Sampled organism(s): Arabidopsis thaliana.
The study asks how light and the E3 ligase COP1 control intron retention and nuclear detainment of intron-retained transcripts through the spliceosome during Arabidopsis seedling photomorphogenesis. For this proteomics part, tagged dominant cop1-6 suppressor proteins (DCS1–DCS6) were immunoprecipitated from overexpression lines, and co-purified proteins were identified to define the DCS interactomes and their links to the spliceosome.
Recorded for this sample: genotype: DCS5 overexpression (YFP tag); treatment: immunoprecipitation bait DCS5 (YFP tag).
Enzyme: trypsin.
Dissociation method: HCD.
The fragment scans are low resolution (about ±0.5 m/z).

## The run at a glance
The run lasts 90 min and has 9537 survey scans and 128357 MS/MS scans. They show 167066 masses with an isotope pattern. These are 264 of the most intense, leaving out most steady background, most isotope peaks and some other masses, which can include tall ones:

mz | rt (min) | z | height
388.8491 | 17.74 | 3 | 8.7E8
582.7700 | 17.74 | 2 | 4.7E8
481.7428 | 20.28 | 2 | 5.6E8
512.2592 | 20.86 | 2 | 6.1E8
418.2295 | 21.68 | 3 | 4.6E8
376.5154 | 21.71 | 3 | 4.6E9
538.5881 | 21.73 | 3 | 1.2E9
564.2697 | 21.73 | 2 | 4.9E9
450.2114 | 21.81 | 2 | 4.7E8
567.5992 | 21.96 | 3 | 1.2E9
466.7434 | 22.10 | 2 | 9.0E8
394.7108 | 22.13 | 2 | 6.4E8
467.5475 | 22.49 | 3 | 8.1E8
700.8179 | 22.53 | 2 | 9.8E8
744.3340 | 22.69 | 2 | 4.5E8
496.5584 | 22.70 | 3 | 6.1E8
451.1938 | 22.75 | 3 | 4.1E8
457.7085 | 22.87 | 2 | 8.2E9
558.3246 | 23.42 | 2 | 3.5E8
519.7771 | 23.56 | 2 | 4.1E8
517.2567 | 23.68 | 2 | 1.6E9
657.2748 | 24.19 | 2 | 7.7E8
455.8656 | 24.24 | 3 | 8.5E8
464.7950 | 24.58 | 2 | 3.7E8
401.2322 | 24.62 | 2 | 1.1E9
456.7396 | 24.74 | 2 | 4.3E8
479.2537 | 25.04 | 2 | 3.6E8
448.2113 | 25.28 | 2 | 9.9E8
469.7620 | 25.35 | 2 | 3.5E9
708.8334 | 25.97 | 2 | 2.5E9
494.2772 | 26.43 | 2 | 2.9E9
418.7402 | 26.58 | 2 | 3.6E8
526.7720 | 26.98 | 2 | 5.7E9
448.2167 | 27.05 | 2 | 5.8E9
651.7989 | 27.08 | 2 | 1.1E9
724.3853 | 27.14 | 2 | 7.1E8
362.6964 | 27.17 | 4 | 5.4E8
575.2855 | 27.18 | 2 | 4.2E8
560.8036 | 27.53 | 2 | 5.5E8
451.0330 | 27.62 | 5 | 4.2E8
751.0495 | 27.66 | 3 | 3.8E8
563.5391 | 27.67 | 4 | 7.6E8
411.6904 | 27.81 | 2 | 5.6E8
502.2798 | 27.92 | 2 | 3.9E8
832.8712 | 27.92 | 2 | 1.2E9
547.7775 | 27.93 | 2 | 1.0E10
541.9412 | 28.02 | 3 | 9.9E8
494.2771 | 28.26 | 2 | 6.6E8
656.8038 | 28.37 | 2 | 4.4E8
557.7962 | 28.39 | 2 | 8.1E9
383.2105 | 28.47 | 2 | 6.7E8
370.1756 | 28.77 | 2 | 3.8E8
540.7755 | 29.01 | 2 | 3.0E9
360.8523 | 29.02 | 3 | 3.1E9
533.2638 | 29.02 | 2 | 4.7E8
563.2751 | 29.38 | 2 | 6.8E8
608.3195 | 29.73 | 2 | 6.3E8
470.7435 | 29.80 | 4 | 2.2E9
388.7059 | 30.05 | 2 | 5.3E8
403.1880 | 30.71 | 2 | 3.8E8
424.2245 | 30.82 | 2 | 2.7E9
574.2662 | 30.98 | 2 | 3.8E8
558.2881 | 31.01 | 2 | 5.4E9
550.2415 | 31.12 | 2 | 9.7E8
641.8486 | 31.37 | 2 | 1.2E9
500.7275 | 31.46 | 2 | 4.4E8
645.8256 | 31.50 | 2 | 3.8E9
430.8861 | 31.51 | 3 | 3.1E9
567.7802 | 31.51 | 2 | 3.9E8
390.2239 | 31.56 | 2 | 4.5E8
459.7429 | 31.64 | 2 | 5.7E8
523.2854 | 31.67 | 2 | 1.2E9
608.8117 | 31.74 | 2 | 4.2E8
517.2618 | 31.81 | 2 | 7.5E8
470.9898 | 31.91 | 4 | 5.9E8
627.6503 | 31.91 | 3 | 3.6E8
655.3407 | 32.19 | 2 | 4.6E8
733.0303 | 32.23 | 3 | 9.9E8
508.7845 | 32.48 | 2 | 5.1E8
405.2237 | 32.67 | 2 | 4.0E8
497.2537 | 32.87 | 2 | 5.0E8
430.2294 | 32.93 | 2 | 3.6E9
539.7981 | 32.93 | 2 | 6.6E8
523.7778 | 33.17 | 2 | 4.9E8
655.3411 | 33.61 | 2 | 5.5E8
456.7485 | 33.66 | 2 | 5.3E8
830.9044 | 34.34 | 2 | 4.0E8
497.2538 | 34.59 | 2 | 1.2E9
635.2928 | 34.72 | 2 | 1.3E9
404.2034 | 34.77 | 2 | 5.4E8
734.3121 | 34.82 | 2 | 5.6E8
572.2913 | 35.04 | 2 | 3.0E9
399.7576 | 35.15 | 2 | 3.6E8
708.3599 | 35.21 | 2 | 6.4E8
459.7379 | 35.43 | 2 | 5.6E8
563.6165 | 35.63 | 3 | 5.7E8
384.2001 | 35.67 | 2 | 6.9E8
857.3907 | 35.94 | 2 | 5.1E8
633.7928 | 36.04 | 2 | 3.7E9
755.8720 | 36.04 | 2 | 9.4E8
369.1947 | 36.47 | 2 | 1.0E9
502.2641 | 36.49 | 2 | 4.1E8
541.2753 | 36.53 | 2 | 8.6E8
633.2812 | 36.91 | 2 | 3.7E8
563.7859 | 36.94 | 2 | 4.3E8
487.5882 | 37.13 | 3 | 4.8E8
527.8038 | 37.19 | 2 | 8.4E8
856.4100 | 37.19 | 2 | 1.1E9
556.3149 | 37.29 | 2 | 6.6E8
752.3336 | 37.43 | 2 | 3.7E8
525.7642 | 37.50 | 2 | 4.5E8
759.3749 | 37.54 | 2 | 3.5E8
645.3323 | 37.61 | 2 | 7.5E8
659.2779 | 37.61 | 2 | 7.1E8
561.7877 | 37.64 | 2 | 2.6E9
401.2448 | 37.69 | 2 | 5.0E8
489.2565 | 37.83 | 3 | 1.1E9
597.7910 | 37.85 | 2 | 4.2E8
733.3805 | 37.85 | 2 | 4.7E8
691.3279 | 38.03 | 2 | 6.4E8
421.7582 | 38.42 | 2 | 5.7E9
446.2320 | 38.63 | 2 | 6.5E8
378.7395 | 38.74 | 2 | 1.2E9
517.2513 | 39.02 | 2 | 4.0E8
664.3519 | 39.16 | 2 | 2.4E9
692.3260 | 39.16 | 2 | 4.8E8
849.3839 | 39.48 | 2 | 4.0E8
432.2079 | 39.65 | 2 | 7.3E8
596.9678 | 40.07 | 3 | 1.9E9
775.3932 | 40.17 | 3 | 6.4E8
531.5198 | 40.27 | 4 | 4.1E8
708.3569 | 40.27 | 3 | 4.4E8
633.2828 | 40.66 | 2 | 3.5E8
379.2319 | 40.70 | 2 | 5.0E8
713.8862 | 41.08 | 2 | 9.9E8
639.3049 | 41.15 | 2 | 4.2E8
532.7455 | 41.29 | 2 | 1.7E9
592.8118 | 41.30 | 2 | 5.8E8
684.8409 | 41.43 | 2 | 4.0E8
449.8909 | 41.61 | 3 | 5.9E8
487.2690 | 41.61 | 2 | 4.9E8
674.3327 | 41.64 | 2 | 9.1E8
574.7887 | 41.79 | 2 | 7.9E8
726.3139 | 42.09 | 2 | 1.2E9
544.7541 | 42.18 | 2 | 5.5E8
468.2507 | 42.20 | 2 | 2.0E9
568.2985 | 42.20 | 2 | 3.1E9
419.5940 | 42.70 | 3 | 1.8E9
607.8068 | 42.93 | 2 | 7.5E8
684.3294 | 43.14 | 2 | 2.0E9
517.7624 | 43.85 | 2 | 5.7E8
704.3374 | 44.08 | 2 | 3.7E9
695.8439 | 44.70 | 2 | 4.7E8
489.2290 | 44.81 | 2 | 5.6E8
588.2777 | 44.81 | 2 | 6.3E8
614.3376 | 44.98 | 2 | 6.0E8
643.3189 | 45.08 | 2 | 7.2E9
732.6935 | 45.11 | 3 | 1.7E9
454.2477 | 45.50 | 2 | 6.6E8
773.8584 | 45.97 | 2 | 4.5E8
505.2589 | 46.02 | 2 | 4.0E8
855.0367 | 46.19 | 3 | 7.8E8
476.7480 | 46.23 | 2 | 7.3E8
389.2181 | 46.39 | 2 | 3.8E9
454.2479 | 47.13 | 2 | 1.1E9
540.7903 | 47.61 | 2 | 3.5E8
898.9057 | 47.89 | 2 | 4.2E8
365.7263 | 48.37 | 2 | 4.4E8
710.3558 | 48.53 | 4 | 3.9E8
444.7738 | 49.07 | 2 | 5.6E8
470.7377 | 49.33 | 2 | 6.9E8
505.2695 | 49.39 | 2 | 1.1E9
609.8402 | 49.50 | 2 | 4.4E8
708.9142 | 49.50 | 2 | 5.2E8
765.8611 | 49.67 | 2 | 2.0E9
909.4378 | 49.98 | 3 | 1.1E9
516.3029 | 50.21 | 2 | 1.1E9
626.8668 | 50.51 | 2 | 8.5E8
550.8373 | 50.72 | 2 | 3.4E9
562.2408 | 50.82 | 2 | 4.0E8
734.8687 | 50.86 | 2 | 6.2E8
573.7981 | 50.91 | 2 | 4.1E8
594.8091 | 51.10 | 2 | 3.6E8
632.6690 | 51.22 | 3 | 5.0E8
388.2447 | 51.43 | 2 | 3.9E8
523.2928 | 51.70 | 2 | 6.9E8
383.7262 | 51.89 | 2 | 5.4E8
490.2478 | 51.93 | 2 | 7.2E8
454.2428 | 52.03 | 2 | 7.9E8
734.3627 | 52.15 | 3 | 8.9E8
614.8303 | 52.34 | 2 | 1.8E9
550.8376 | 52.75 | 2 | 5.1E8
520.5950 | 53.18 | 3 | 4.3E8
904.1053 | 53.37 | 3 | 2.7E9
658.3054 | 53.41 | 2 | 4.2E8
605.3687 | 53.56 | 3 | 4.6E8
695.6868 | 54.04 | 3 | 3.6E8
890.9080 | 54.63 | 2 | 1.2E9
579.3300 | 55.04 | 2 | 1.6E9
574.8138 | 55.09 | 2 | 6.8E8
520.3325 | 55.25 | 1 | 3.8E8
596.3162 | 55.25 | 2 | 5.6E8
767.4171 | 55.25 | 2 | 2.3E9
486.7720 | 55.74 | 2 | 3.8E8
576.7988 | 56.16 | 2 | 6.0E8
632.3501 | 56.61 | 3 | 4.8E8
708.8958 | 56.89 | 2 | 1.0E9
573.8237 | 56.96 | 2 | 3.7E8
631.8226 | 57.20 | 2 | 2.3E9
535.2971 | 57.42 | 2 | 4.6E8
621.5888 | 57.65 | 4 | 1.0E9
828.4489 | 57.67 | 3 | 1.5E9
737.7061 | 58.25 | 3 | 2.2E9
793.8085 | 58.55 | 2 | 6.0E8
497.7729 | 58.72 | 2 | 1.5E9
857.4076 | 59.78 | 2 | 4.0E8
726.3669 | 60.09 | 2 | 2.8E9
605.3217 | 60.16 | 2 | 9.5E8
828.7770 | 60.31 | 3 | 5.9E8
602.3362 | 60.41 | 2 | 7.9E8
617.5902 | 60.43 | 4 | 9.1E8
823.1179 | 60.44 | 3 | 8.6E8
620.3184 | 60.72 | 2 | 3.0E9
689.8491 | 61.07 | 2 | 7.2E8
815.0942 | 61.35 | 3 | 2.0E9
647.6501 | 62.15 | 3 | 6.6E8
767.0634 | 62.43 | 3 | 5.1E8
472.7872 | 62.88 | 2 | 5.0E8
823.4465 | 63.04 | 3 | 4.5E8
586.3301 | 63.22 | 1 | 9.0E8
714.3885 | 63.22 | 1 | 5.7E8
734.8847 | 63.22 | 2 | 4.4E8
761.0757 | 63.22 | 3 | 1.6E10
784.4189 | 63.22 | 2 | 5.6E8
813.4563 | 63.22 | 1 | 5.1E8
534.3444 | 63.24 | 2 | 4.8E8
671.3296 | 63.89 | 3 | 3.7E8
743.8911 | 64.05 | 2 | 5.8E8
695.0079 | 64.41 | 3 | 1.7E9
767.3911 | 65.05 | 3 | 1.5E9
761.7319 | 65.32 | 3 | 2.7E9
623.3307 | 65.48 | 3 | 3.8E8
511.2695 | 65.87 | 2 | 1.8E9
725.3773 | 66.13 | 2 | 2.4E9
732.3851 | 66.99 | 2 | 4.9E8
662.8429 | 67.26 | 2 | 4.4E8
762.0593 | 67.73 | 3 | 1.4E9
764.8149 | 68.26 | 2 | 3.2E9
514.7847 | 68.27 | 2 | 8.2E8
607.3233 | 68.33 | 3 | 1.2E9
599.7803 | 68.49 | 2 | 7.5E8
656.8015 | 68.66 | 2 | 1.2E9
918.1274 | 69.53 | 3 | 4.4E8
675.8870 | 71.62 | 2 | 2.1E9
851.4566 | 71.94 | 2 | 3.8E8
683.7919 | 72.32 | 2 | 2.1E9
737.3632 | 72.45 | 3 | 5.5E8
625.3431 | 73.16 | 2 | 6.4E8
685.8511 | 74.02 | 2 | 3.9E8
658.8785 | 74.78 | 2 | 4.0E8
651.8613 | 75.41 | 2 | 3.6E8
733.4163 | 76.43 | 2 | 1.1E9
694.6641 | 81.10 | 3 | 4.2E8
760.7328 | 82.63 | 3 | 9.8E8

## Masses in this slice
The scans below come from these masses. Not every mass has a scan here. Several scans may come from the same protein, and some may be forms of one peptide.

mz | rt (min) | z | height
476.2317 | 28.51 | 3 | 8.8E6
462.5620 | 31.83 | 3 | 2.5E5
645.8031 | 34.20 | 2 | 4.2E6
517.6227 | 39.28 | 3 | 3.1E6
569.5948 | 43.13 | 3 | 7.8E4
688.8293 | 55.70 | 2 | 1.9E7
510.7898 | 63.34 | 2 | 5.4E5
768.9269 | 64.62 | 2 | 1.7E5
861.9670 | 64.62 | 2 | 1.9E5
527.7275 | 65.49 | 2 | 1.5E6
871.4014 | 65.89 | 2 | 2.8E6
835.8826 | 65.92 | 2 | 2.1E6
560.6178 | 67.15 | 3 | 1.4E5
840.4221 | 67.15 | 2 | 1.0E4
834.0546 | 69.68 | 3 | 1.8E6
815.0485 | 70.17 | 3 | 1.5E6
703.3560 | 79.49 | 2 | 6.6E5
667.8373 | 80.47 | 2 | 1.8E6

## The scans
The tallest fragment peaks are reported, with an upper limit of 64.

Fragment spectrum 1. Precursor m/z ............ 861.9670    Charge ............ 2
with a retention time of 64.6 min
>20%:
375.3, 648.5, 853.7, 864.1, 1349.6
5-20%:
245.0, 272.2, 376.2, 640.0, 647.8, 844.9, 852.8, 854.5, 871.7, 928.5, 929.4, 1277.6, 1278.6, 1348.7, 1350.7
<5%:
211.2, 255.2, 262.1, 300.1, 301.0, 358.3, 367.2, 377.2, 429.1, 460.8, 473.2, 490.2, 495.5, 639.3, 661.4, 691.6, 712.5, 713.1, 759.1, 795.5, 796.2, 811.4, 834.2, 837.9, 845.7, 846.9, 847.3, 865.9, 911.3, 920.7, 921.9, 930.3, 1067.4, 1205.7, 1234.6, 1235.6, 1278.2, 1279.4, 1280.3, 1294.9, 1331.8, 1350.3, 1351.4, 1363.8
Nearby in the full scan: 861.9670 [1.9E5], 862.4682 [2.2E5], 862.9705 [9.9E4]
Candidate: WLEPLRGPNGLDLSR
Confidence in the match: 99%
Protein: Photosystem II CP43 reaction center protein (psbC, P56778)
Peak labels:
m/z 262.1: y2
m/z 272.2: a2
m/z 300.1: b2
m/z 375.3: y3
m/z 376.2: y3 isotope
m/z 429.1: b3
m/z 490.2: y4
m/z 639.3: b5
m/z 647.8: y12²⁺
m/z 712.5: y13²⁺
m/z 795.5: b6
m/z 871.7: y8
m/z 928.5: y9
m/z 1067.4: y10-NH3
m/z 1205.7: a11
m/z 1331.8: b12-NH3
m/z 1348.7: b12

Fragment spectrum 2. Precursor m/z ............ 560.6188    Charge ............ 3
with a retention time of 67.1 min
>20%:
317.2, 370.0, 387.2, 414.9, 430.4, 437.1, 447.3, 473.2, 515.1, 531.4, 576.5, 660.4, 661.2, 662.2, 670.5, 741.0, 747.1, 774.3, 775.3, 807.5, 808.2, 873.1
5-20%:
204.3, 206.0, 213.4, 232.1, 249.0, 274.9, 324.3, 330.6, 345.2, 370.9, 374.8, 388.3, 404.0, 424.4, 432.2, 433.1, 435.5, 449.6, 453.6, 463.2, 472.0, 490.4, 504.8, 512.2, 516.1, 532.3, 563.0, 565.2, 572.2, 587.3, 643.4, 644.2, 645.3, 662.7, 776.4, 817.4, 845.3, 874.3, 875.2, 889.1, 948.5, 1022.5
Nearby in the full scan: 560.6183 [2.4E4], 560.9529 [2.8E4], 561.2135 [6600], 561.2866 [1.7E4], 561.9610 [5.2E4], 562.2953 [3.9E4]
Candidate: DMREQNVFETLIGK
Confidence in the match: 99%
Protein: T-complex protein 1 subunit epsilon (CCT5, O04450)
Peak labels:
m/z 204.3: y2
m/z 317.2: y3
m/z 430.4: y4
m/z 531.4: y5
m/z 643.4: y6-NH3 or b5-NH3
m/z 660.4: y6
m/z 774.3: b6
m/z 775.3: b6 isotope
m/z 807.5: y7

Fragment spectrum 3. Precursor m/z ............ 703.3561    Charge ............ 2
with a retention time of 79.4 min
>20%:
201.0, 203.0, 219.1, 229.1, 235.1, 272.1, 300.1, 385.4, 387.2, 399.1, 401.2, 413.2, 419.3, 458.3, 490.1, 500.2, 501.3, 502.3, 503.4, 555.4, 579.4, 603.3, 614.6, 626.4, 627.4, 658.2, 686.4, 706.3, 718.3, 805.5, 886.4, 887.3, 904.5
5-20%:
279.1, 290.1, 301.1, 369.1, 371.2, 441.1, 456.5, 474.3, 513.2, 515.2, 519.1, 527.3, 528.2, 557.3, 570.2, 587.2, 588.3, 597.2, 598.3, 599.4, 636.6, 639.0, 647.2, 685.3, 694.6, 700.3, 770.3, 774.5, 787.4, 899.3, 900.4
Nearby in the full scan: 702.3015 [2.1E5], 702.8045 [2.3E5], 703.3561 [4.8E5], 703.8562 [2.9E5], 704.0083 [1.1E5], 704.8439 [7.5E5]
Candidate: AFAEALDSVPMALA
Confidence in the match: 99%
Protein: T-complex protein 1 subunit epsilon (CCT5, O04450)
Peak labels:
m/z 201.0: b2-H2O
m/z 203.0: y2
m/z 219.1: b2
m/z 272.1: b3-H2O
m/z 290.1: b3
m/z 387.2: y4-H2O
m/z 401.2: b4-H2O
m/z 419.3: b4
m/z 502.3: y5
m/z 503.4: y5 isotope
m/z 603.3: b6
m/z 694.6: parent-H2O²⁺
m/z 718.3: b7
m/z 787.4: b8-H2O
m/z 886.4: b9-H2O
m/z 904.5: b9

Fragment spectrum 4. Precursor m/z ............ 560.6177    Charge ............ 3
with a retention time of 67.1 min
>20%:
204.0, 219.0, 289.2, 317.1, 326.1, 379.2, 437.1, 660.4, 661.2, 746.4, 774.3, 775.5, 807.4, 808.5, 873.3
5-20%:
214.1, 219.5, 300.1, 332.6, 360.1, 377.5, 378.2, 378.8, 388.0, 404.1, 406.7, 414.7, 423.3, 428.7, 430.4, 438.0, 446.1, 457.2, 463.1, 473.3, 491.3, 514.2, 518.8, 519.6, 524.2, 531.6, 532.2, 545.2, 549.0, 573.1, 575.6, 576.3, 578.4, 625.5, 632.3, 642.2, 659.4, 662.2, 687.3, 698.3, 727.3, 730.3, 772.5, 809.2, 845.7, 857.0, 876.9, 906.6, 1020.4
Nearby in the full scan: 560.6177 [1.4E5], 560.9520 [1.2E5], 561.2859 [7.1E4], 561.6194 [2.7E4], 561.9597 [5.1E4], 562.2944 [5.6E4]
The same precursor as scan 2 and at about the same time. Recurring here: scan 2's b6, y2, y3, y4, y6 and y7.
Candidate: DMREQNVFETLIGK
Confidence in the match: 99%
Protein: T-complex protein 1 subunit epsilon (CCT5, O04450)
Peak labels:
m/z 204.0: y2
m/z 219.0: a2
m/z 317.1: y3
m/z 430.4: y4
m/z 437.1: b7²⁺
m/z 514.2: b4-H2O or y5-NH3
m/z 532.2: b4
m/z 575.6: b9²⁺
m/z 660.4: y6
m/z 661.2: y6 isotope
m/z 774.3: b6
m/z 807.4: y7
m/z 873.3: b7
m/z 906.6: y8
m/z 1020.4: b8 or y9

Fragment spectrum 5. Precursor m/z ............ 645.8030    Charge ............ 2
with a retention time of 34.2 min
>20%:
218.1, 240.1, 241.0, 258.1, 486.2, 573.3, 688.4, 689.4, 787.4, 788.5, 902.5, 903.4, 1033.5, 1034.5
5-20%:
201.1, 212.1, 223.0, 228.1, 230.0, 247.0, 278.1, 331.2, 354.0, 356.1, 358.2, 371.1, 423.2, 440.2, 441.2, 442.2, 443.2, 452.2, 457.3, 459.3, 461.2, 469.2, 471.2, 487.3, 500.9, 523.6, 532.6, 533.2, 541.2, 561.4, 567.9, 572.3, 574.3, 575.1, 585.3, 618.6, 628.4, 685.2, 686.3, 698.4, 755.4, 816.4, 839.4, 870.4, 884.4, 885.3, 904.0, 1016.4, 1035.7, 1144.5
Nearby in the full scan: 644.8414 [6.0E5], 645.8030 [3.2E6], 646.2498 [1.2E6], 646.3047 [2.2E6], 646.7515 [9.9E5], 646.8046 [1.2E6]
Candidate: EQMDVDNQIAK
Confidence in the match: 99%
Protein: T-complex protein 1 subunit epsilon (CCT5, O04450)
Peak labels:
m/z 201.1: y2-NH3
m/z 218.1: y2
m/z 230.0: a2
m/z 240.1: b2-H2O
m/z 258.1: b2
m/z 331.2: y3
m/z 371.1: b3-H2O
m/z 442.2: y4-NH3
m/z 459.3: y4
m/z 486.2: b4-H2O
m/z 487.3: b4-H2O isotope
m/z 573.3: y5
m/z 574.3: y5 isotope
m/z 585.3: b5-H2O
m/z 688.4: y6
m/z 689.4: y6 isotope
m/z 787.4: y7
m/z 788.5: y7 isotope
m/z 884.4: y8-H2O
m/z 902.5: y8
m/z 903.4: y8 isotope
m/z 1033.5: y9
m/z 1034.5: y9 isotope

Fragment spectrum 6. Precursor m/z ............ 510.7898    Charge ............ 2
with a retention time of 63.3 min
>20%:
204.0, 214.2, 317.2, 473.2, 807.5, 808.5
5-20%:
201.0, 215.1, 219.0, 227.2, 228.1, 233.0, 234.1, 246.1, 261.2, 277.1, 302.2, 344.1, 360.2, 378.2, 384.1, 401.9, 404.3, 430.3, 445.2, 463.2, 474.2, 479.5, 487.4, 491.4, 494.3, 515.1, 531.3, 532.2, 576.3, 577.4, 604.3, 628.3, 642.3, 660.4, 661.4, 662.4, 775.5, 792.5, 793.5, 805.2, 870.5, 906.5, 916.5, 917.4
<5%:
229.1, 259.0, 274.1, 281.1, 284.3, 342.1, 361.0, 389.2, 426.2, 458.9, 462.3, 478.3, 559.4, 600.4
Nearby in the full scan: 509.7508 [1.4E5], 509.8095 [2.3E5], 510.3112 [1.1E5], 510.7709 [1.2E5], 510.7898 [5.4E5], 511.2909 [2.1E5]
Against scan 4, the neutral mass is about 659.27 Da lighter. Shared peaks include that scan's y2, y3, y4, y6, y7 and y8. Shifted by that mass: that scan's b7 to 214.2 (b2 here).
Candidate: NVFETLIGK
Confidence in the match: 99%
Protein: T-complex protein 1 subunit epsilon (CCT5, O04450)
Peak labels:
m/z 204.0: y2
m/z 214.2: b2
m/z 317.2: y3
m/z 344.1: b3-NH3
m/z 404.3: y7²⁺
m/z 430.3: y4
m/z 462.3: a4
m/z 473.2: b4-NH3
m/z 474.2: b4-NH3 isotope
m/z 531.3: y5
m/z 532.2: y5 isotope
m/z 660.4: y6
m/z 807.5: y7
m/z 808.5: y7 isotope
m/z 906.5: y8

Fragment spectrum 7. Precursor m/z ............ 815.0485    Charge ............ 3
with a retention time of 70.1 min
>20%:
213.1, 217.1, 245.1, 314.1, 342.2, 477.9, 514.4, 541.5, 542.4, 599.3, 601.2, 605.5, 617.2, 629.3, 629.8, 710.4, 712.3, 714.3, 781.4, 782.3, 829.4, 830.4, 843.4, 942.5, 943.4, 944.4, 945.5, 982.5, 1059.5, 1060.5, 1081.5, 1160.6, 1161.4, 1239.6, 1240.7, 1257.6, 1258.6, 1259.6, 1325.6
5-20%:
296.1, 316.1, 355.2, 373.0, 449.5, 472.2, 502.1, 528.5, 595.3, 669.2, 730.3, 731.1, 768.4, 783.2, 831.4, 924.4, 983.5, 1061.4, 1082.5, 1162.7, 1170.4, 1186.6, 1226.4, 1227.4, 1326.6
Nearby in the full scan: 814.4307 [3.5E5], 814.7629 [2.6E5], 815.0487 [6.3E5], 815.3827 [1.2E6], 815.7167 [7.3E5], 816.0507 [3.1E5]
Candidate: IVEGDAEDLPFPTDYADRYVSA
Confidence in the match: 99%
Protein: 2-methyl-6-phytyl-1,4-hydroquinone methyltransferase, chloroplastic (VTE3, Q9LY74)
Peak labels:
m/z 213.1: b2
m/z 342.2: b3
m/z 514.4: b5
m/z 595.3: y5
m/z 629.3: y11²⁺
m/z 710.4: y6
m/z 714.3: b7
m/z 781.4: y7
m/z 782.3: y7 isotope
m/z 829.4: b8
m/z 830.4: b8 isotope
m/z 924.4: b9-H2O
m/z 942.5: b9
m/z 943.4: b9 isotope
m/z 944.4: y8
m/z 945.5: y8 isotope
m/z 1059.5: y9
m/z 1060.5: y9 isotope
m/z 1160.6: y10
m/z 1161.4: y10 isotope
m/z 1186.6: b11
m/z 1239.6: y11-H2O
m/z 1257.6: y11

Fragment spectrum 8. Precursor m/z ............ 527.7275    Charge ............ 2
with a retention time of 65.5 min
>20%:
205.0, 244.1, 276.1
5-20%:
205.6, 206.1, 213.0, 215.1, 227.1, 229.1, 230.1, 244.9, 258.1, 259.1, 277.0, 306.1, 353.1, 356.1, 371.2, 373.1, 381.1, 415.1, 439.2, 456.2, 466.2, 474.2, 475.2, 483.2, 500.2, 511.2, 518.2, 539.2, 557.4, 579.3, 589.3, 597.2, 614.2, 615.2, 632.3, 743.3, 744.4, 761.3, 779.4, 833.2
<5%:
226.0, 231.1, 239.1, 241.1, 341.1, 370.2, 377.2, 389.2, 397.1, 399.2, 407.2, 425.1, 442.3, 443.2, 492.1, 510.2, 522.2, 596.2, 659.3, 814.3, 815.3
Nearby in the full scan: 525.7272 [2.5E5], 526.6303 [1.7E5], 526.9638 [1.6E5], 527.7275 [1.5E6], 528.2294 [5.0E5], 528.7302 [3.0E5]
Candidate: DQETTGFAW
Confidence in the match: 99%
Protein: Photosystem II CP43 reaction center protein (psbC, P56778)
Peak labels:
m/z 205.0: y1
m/z 226.0: b2-H2O
m/z 227.1: b2-NH3
m/z 244.1: b2
m/z 258.1: y2-H2O
m/z 276.1: y2
m/z 356.1: b3-NH3
m/z 373.1: b3
m/z 456.2: b4-H2O
m/z 474.2: b4
m/z 614.2: b6-H2O
m/z 632.3: b6
m/z 761.3: b7-H2O
m/z 779.4: b7
m/z 833.2: b8-NH3

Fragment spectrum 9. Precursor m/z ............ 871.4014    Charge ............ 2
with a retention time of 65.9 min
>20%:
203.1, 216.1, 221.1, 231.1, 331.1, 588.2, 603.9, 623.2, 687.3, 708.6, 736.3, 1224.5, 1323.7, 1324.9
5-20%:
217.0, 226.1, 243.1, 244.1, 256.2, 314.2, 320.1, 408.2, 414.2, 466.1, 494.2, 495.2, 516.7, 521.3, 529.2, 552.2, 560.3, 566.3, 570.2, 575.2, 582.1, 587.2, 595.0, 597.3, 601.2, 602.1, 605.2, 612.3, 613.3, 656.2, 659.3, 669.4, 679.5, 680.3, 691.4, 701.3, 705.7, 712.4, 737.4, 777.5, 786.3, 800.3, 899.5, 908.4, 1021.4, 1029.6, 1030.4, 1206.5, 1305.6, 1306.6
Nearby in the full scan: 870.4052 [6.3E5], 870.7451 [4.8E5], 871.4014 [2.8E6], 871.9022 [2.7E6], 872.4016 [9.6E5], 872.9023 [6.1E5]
Candidate: SQDYEIGDGTTGVVVMA
Confidence in the match: 99%
Protein: T-complex protein 1 subunit epsilon (CCT5, O04450)
Peak labels:
m/z 203.1: y2-H2O
m/z 216.1: b2
m/z 221.1: y2
m/z 314.2: b3-NH3
m/z 320.1: y3
m/z 331.1: b3
m/z 494.2: b4
m/z 605.2: b5-H2O
m/z 623.2: b5
m/z 736.3: b6
m/z 737.4: b6 isotope
m/z 777.5: y8
m/z 908.4: b8
m/z 1206.5: b12-H2O
m/z 1224.5: b12
m/z 1305.6: b13-H2O
m/z 1306.6: b13-NH3
m/z 1323.7: b13

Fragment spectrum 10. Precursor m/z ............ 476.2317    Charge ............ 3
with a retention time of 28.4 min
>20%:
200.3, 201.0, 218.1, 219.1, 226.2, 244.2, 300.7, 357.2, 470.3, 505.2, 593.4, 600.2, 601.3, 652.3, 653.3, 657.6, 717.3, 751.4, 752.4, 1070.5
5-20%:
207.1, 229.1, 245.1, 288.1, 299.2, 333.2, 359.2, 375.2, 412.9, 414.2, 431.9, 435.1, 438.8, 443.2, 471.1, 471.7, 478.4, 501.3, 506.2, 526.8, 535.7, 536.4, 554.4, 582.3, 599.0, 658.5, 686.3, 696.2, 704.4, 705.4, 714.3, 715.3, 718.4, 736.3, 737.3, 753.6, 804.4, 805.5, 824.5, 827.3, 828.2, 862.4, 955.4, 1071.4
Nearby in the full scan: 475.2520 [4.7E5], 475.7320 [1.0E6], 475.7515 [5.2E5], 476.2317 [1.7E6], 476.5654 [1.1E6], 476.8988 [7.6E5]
Candidate: IDKDMSHPQMPK
Confidence in the match: 99%
Protein: T-complex protein 1 subunit epsilon (CCT5, O04450)
Peak labels:
m/z 226.2: y2-H2O
m/z 229.1: b2
m/z 244.2: y2
m/z 300.7: y5²⁺
m/z 357.2: b3 or y3-H2O
m/z 375.2: y3
m/z 412.9: y7²⁺
m/z 414.2: b7²⁺
m/z 470.3: parent-H2O³⁺
m/z 478.4: y8²⁺
m/z 526.8: b9²⁺ or y9-H2O²⁺
m/z 535.7: y9²⁺
m/z 582.3: y5-H2O
m/z 600.2: y5 or y10²⁺
m/z 657.6: y11²⁺
m/z 737.3: y6
m/z 824.5: y7
m/z 827.3: b7
m/z 955.4: y8
m/z 1070.5: y9
m/z 1071.4: y9 isotope

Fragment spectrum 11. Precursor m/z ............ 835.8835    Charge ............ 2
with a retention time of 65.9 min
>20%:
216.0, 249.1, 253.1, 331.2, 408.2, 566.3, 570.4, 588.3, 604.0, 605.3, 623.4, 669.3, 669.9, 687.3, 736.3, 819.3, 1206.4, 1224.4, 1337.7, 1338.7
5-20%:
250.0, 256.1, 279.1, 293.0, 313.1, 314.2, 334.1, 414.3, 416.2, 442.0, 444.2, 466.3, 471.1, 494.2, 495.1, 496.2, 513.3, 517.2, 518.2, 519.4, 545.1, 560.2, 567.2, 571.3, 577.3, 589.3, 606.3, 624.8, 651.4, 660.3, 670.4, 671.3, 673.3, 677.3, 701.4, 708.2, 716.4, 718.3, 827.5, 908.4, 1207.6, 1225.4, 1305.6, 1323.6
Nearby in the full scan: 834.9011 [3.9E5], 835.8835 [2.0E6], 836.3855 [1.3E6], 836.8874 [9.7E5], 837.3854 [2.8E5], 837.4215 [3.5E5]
Compared with scan 9, this peptide measures about 71.04 Da lighter. Recurring here: scan 9's b2, b3, b4, b5, b6, b8, b12 and b13. Shifted by that mass: that scan's y3 to 249.1 (y2 here).
Candidate: SQDYEIGDGTTGVVVM
Confidence in the match: 99%
Protein: T-complex protein 1 subunit epsilon (CCT5, O04450)
Peak labels:
m/z 216.0: b2
m/z 249.1: y2
m/z 313.1: b3-H2O
m/z 331.2: b3
m/z 494.2: b4
m/z 588.3: y6-NH3
m/z 589.3: y6-NH3 isotope
m/z 605.3: y6
m/z 623.4: b5
m/z 708.2: a6
m/z 718.3: b6-H2O
m/z 736.3: b6
m/z 908.4: b8
m/z 1206.4: b12-H2O
m/z 1207.6: b12-H2O isotope
m/z 1224.4: b12
m/z 1225.4: b12 isotope
m/z 1305.6: b13-H2O
m/z 1323.6: b13

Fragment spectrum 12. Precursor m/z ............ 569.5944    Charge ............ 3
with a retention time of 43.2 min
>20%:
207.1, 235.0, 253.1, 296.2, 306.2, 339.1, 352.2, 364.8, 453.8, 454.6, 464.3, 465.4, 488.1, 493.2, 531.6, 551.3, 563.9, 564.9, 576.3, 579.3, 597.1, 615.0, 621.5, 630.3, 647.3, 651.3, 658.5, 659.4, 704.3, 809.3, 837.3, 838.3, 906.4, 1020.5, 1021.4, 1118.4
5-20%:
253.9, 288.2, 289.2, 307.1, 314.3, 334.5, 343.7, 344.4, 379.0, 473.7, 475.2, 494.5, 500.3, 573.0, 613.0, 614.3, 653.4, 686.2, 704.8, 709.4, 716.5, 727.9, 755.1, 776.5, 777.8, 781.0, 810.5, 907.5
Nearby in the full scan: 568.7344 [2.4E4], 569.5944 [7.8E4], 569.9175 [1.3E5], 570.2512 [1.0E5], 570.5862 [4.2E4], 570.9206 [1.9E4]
Candidate: DHVINPGHWTEDMR
Confidence in the match: 99%
Protein: 2-methyl-6-phytyl-1,4-hydroquinone methyltransferase, chloroplastic (VTE3, Q9LY74)
Peak labels:
m/z 253.1: b2
m/z 288.2: y2-H2O
m/z 306.2: y2
m/z 352.2: b3
m/z 531.6: y13³⁺
m/z 563.9: parent-H2O³⁺
m/z 579.3: b5 or b10²⁺
m/z 613.0: y10-H2O²⁺
m/z 651.3: y5
m/z 727.9: y12²⁺
m/z 837.3: y6
m/z 838.3: y6 isotope

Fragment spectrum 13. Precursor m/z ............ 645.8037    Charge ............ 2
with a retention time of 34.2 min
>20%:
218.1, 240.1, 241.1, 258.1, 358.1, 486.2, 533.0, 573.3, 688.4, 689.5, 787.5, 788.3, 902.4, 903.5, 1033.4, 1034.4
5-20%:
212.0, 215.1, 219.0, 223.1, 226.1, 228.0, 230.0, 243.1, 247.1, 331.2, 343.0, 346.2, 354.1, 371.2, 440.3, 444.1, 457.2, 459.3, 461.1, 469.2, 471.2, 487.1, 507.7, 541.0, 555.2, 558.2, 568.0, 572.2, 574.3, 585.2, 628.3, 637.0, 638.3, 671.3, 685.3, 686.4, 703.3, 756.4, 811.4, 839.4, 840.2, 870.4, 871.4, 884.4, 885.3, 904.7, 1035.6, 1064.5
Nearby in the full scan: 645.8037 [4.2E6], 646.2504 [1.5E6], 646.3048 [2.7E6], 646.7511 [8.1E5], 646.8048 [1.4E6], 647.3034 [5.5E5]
The same precursor as scan 5 and at about the same time. Recurring here: scan 5's y2, y3, y4, y5, y6, y7, y8 and y9.
Candidate: EQMDVDNQIAK
Confidence in the match: 99%
Protein: T-complex protein 1 subunit epsilon (CCT5, O04450)
Peak labels:
m/z 218.1: y2
m/z 230.0: a2
m/z 240.1: b2-H2O
m/z 258.1: b2
m/z 331.2: y3
m/z 371.2: b3-H2O
m/z 459.3: y4
m/z 486.2: b4-H2O
m/z 573.3: y5
m/z 574.3: y5 isotope
m/z 585.2: b5-H2O
m/z 637.0: parent-H2O²⁺
m/z 671.3: y6-NH3
m/z 688.4: y6
m/z 689.5: y6 isotope
m/z 787.5: y7
m/z 788.3: y7 isotope
m/z 884.4: y8-H2O
m/z 885.3: y8-NH3
m/z 902.4: y8
m/z 903.5: y8 isotope
m/z 1033.4: y9
m/z 1034.4: y9 isotope

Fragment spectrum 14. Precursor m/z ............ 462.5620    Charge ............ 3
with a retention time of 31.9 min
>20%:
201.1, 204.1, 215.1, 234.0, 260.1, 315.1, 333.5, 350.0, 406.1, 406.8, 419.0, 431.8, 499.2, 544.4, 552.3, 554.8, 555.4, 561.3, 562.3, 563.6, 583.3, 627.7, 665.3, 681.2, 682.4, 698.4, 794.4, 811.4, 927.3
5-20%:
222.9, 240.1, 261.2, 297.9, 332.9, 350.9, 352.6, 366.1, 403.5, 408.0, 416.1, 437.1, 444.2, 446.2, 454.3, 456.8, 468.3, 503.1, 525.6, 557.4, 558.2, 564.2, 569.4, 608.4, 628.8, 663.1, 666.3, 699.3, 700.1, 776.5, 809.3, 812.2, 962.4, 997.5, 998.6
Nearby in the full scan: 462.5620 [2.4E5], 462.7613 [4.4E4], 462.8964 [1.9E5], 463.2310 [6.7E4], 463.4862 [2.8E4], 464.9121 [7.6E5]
Candidate: MKEADIHDLEGK
Confidence in the match: 50%
Alternatives: MKEADLHDLEGK 50%
The I/L forms fit the peaks equally well.
Protein: LUC7 related protein (UNE6, A0A1I9LRM4)
Peak labels, taking the likeliest candidate:
m/z 204.1: y2
m/z 260.1: b2
m/z 350.0: y6²⁺
m/z 446.2: y4
m/z 456.8: parent-H2O³⁺
m/z 499.2: y9²⁺
m/z 561.3: y5
m/z 563.6: y10²⁺
m/z 627.7: y11²⁺
m/z 698.4: y6
m/z 699.3: y6 isotope
m/z 794.4: y7-NH3
m/z 811.4: y7
m/z 997.5: y9

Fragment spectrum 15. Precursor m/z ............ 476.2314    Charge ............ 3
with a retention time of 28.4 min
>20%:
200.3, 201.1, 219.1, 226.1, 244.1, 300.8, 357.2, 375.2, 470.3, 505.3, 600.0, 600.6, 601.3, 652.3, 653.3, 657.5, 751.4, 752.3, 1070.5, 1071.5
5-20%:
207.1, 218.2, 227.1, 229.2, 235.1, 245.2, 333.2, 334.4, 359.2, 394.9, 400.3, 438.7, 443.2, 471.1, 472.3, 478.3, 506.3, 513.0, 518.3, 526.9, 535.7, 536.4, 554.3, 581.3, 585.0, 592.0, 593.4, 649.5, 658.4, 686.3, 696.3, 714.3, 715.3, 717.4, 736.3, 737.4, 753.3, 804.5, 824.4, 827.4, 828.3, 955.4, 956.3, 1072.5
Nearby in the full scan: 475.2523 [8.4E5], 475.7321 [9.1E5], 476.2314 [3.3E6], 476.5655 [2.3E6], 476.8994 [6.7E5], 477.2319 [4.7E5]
Same precursor as scan 10 and at about the same time. Recurring here: scan 10's y3, y5²⁺, y7, y8, y8²⁺, y9, y9²⁺ and y11²⁺.
Candidate: IDKDMSHPQMPK
Confidence in the match: 99%
Protein: T-complex protein 1 subunit epsilon (CCT5, O04450)
Peak labels:
m/z 226.1: y2-H2O
m/z 229.2: b2
m/z 244.1: y2
m/z 300.8: y5²⁺
m/z 357.2: b3
m/z 375.2: y3
m/z 472.3: b4
m/z 478.3: y8²⁺
m/z 526.9: b9²⁺ or y9-H2O²⁺
m/z 535.7: y9²⁺
m/z 600.0: y10²⁺
m/z 657.5: y11²⁺
m/z 824.4: y7
m/z 827.4: b7
m/z 955.4: y8
m/z 1070.5: y9
m/z 1071.5: y9 isotope

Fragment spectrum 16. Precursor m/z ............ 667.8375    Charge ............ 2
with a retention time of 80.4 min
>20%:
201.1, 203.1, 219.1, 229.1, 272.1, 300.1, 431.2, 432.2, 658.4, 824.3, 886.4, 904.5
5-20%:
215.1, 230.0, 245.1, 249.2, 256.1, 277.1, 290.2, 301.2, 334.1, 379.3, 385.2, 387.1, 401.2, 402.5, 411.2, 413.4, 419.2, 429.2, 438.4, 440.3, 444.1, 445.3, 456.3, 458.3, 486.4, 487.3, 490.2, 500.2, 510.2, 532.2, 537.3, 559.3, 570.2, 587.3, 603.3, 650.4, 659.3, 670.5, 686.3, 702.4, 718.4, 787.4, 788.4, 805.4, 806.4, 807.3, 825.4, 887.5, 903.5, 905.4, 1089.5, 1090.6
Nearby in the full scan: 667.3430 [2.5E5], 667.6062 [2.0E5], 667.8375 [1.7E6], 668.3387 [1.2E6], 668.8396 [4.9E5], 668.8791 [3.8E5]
Against scan 3, the neutral mass is about 71.04 Da lighter. The peaks in common include scan 3's b2, b3, b4, b6, b7 and b9. Moved by the same mass: that scan's y5 to 431.2 (y4 here).
Candidate: AFAEALDSVPMAL
Confidence in the match: 99%
Protein: T-complex protein 1 subunit epsilon (CCT5, O04450)
Peak labels:
m/z 201.1: b2-H2O
m/z 203.1: y2
m/z 219.1: b2
m/z 272.1: b3-H2O
m/z 290.2: b3
m/z 334.1: y3
m/z 401.2: b4-H2O
m/z 419.2: b4
m/z 431.2: y4
m/z 432.2: y4 isotope
m/z 490.2: b5
m/z 603.3: b6
m/z 718.4: b7
m/z 787.4: b8-H2O
m/z 788.4: b8-H2O isotope
m/z 805.4: b8
m/z 806.4: b8 isotope
m/z 886.4: b9-H2O
m/z 887.5: b9-H2O isotope
m/z 904.5: b9
m/z 905.4: b9 isotope

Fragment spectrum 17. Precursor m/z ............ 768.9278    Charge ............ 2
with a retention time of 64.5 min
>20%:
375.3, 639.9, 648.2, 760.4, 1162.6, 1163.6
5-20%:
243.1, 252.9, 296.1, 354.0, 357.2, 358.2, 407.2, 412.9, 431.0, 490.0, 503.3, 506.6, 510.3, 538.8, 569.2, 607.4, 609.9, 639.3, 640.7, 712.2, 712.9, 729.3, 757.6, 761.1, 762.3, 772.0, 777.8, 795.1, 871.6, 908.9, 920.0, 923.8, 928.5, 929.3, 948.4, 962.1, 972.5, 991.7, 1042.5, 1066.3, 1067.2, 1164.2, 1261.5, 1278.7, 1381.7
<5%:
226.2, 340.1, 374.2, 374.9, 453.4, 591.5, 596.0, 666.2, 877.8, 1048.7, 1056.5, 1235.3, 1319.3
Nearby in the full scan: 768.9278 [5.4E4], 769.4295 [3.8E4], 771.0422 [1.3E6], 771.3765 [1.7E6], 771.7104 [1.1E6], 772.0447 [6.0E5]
Against scan 1, the neutral mass is about 186.08 Da lighter. The two peak together, so the shorter may have broken off the longer in the ion source. Recurring here: that scan's y3, y4, y8, y9 and y12²⁺. Moved by the same mass: scan 1's b3 to 243.1 (b2 here), b5 to 453.4 (b4 here), b12 to 1162.6 (b11 here).
Candidate: LEPLRGPNGLDLSR
Confidence in the match: 99%
Protein: Photosystem II CP43 reaction center protein (psbC, P56778)
Peak labels:
m/z 243.1: b2
m/z 340.1: b3
m/z 357.2: y3-H2O
m/z 375.3: y3
m/z 453.4: b4
m/z 490.0: y4
m/z 591.5: b5-H2O
m/z 648.2: y12²⁺
m/z 757.6: y7-NH3
m/z 871.6: y8
m/z 928.5: y9
m/z 1162.6: b11
m/z 1163.6: b11 isotope

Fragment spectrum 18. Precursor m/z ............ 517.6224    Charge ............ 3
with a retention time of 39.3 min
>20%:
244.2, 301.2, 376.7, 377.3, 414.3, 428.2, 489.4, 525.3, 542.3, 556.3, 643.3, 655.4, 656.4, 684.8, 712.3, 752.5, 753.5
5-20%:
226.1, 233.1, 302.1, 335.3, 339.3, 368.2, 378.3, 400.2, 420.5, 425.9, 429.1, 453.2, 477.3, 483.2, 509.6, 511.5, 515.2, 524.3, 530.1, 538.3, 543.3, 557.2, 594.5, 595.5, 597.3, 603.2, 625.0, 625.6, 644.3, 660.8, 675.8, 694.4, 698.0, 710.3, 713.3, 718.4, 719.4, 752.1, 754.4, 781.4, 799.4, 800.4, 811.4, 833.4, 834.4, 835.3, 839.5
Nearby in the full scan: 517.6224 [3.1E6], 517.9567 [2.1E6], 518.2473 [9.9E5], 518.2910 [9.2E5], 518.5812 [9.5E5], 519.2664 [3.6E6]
Candidate: GVKPASGDSPLQLGPK
Confidence in the match: 99%
Protein: 2-methyl-6-phytyl-1,4-hydroquinone methyltransferase, chloroplastic (VTE3, Q9LY74)
Peak labels:
m/z 244.2: y2
m/z 301.2: y3
m/z 376.7: y7²⁺
m/z 400.2: b9²⁺
m/z 414.3: y4
m/z 420.5: y8²⁺
m/z 453.2: b5
m/z 524.3: y5-H2O
m/z 525.3: y5-NH3
m/z 542.3: y5
m/z 543.3: y5 isotope
m/z 597.3: b7
m/z 655.4: y6
m/z 656.4: y6 isotope
m/z 698.0: y14²⁺
m/z 712.3: b8
m/z 713.3: b8 isotope
m/z 752.5: y7
m/z 753.5: y7 isotope
m/z 781.4: b9-H2O
m/z 799.4: b9
m/z 839.5: y8

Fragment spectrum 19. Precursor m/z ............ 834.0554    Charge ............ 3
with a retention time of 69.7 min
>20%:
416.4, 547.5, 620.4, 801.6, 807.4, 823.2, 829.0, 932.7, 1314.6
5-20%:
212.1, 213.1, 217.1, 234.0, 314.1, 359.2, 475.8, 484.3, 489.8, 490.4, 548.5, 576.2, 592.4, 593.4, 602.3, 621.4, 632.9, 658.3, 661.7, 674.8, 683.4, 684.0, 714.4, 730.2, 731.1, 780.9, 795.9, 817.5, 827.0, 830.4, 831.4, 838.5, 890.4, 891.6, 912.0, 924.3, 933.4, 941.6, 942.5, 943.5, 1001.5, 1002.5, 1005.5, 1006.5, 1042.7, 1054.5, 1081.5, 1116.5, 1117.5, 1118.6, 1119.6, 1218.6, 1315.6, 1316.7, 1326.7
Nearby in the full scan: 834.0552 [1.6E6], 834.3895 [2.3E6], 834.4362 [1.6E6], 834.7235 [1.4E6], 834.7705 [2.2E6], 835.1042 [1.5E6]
Against scan 7, the neutral mass is about 57.02 Da heavier. The peaks in common include that scan's b2, b7 and b9. Shifted by that mass: that scan's y7 to 838.5 (y8 here), y8 to 1001.5 (y9 here), y9 to 1116.5 (y10 here), y11 to 1314.6 (y12 here).
Candidate: IVEGDAEDLPFPTDYADRYVSAG
Confidence in the match: 99%
Protein: 2-methyl-6-phytyl-1,4-hydroquinone methyltransferase, chloroplastic (VTE3, Q9LY74)
Peak labels:
m/z 213.1: b2
m/z 234.0: y3
m/z 314.1: a3
m/z 684.0: b13-H2O²⁺
m/z 714.4: b7
m/z 823.2: b15-H2O²⁺
m/z 838.5: y8
m/z 942.5: b9
m/z 943.5: b9 isotope
m/z 1001.5: y9
m/z 1002.5: y9 isotope
m/z 1116.5: y10
m/z 1314.6: y12
m/z 1315.6: y12 isotope

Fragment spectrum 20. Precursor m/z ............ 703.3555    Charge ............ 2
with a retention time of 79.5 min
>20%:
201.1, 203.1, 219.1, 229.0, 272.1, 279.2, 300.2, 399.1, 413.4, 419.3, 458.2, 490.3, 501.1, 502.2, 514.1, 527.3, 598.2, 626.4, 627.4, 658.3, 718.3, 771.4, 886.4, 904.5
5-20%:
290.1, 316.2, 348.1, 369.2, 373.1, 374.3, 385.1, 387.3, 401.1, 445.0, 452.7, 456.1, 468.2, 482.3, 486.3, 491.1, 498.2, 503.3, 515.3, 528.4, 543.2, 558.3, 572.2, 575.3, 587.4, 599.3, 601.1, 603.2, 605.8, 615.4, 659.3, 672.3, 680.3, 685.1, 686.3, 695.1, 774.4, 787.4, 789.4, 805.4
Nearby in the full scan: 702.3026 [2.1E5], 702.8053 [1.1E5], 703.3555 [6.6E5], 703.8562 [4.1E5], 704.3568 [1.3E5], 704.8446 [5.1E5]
Same precursor as scan 3 and at about the same time. The peaks in common include that scan's b2, b3, b4, b6, b7, b9, y2 and y5.
Candidate: AFAEALDSVPMALA
Confidence in the match: 99%
Protein: T-complex protein 1 subunit epsilon (CCT5, O04450)
Peak labels:
m/z 201.1: b2-H2O
m/z 203.1: y2
m/z 219.1: b2
m/z 272.1: b3-H2O
m/z 290.1: b3
m/z 401.1: b4-H2O
m/z 419.3: b4
m/z 490.3: b5
m/z 502.2: y5
m/z 503.3: y5 isotope
m/z 575.3: a6
m/z 603.2: b6
m/z 718.3: b7
m/z 787.4: b8-H2O
m/z 805.4: b8
m/z 886.4: b9-H2O
m/z 904.5: b9

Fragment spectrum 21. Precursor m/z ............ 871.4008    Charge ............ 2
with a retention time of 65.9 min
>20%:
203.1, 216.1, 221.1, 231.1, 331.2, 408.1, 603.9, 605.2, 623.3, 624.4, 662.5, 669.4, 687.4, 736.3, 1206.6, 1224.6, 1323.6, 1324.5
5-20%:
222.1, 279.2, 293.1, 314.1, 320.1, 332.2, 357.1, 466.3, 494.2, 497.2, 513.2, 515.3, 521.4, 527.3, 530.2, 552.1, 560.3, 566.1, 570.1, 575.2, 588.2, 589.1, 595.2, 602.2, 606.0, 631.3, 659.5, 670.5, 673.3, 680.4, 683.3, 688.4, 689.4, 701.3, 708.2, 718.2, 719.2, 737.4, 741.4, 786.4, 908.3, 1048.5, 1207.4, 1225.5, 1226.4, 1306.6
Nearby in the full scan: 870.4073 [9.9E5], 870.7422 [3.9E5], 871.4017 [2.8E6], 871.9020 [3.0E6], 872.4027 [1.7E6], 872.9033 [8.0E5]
The same precursor as scan 9 and at about the same time. Shared peaks include that scan's b4, b5, b6, b8, b12, b13, y2 and y3.
Candidate: SQDYEIGDGTTGVVVMA
Confidence in the match: 99%
Protein: T-complex protein 1 subunit epsilon (CCT5, O04450)
Peak labels:
m/z 203.1: y2-H2O
m/z 216.1: b2
m/z 221.1: y2
m/z 314.1: b3-NH3
m/z 320.1: y3
m/z 331.2: b3
m/z 466.3: a4
m/z 494.2: b4
m/z 575.2: y6
m/z 595.2: a5
m/z 605.2: b5-H2O
m/z 623.3: b5
m/z 718.2: b6-H2O
m/z 736.3: b6
m/z 737.4: b6 isotope
m/z 908.3: b8
m/z 1048.5: b10-H2O
m/z 1206.6: b12-H2O
m/z 1207.4: b12-H2O isotope
m/z 1224.6: b12
m/z 1225.5: b12 isotope
m/z 1306.6: b13-NH3
m/z 1323.6: b13

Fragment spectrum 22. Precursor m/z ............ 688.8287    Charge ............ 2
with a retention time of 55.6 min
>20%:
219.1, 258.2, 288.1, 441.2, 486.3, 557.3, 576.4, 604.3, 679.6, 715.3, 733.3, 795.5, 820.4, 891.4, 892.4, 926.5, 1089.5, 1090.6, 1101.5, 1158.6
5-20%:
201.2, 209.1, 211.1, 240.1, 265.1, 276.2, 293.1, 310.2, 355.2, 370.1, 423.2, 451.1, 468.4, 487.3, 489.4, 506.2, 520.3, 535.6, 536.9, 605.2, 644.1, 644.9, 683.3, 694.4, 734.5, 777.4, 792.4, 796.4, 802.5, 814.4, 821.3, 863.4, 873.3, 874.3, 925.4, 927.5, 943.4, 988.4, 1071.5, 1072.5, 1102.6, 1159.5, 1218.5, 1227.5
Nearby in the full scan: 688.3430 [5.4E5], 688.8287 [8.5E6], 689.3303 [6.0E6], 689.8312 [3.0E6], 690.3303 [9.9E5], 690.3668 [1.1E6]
Candidate: SAEYMTHAPLGSL
Confidence in the match: 99%
Protein: Photosystem II CP43 reaction center protein (psbC, P56778)
Peak labels:
m/z 201.2: y2-H2O
m/z 219.1: y2
m/z 258.2: y3-H2O
m/z 276.2: y3
m/z 288.1: b3
m/z 423.2: a4
m/z 451.1: b4
m/z 486.3: y5
m/z 487.3: y5 isotope
m/z 557.3: y6
m/z 679.6: parent-H2O²⁺
m/z 683.3: b6
m/z 694.4: y7
m/z 777.4: y8-H2O
m/z 795.5: y8
m/z 796.4: y8 isotope
m/z 820.4: b7
m/z 821.3: b7 isotope
m/z 863.4: a8
m/z 873.3: b8-H2O
m/z 874.3: b8-H2O isotope
m/z 891.4: b8
m/z 892.4: b8 isotope
m/z 926.5: y9
m/z 927.5: y9 isotope
m/z 988.4: b9
m/z 1071.5: y10-H2O
m/z 1072.5: y10-H2O isotope
m/z 1089.5: y10
m/z 1090.6: y10 isotope
m/z 1101.5: b10
m/z 1102.6: b10 isotope
m/z 1158.6: b11
m/z 1159.5: b11 isotope
m/z 1218.5: y11
m/z 1227.5: b12-H2O

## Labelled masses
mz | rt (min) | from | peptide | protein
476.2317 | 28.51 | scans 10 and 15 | IDKDMSHPQMPK | CCT5
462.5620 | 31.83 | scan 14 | MKEADIHDLEGK (I or L uncertain) | UNE6
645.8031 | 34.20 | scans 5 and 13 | EQMDVDNQIAK | CCT5
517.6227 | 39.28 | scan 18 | GVKPASGDSPLQLGPK | VTE3
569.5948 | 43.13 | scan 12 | DHVINPGHWTEDMR | VTE3
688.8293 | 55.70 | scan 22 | SAEYMTHAPLGSL | psbC
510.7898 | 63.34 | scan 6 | NVFETLIGK | CCT5
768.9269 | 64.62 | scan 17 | LEPLRGPNGLDLSR | psbC
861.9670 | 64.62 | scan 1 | WLEPLRGPNGLDLSR | psbC
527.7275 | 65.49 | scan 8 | DQETTGFAW | psbC
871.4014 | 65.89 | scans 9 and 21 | SQDYEIGDGTTGVVVMA | CCT5
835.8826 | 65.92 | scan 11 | SQDYEIGDGTTGVVVM | CCT5
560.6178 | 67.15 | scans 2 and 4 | DMREQNVFETLIGK | CCT5
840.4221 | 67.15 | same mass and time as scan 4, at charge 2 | DMREQNVFETLIGK | CCT5
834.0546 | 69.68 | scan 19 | IVEGDAEDLPFPTDYADRYVSAG | VTE3
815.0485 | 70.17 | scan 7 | IVEGDAEDLPFPTDYADRYVSA | VTE3
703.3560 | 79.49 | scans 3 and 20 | AFAEALDSVPMALA | CCT5
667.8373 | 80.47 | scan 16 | AFAEALDSVPMAL | CCT5

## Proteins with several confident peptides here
- Scans 1, 8, 17 and 22: 4 peptides of Photosystem II CP43 reaction center protein (psbC, P56778). These scans cover residues 27-35, 365-379 and 392-404 of its 473 residues.
- Scans 2, 3, 4, 5, 6, 9, 10, 11, 13, 15, 16, 20 and 21: 8 peptides of T-complex protein 1 subunit epsilon (CCT5, O04450). These scans cover residues 75-85, 93-109, 226-237, 446-459 and 496-509 of its 535 residues.
- Scans 7, 12, 18 and 19: 4 peptides of 2-methyl-6-phytyl-1,4-hydroquinone methyltransferase, chloroplastic (VTE3, Q9LY74). These scans cover residues 85-98, 161-183 and 275-290 of its 338 residues.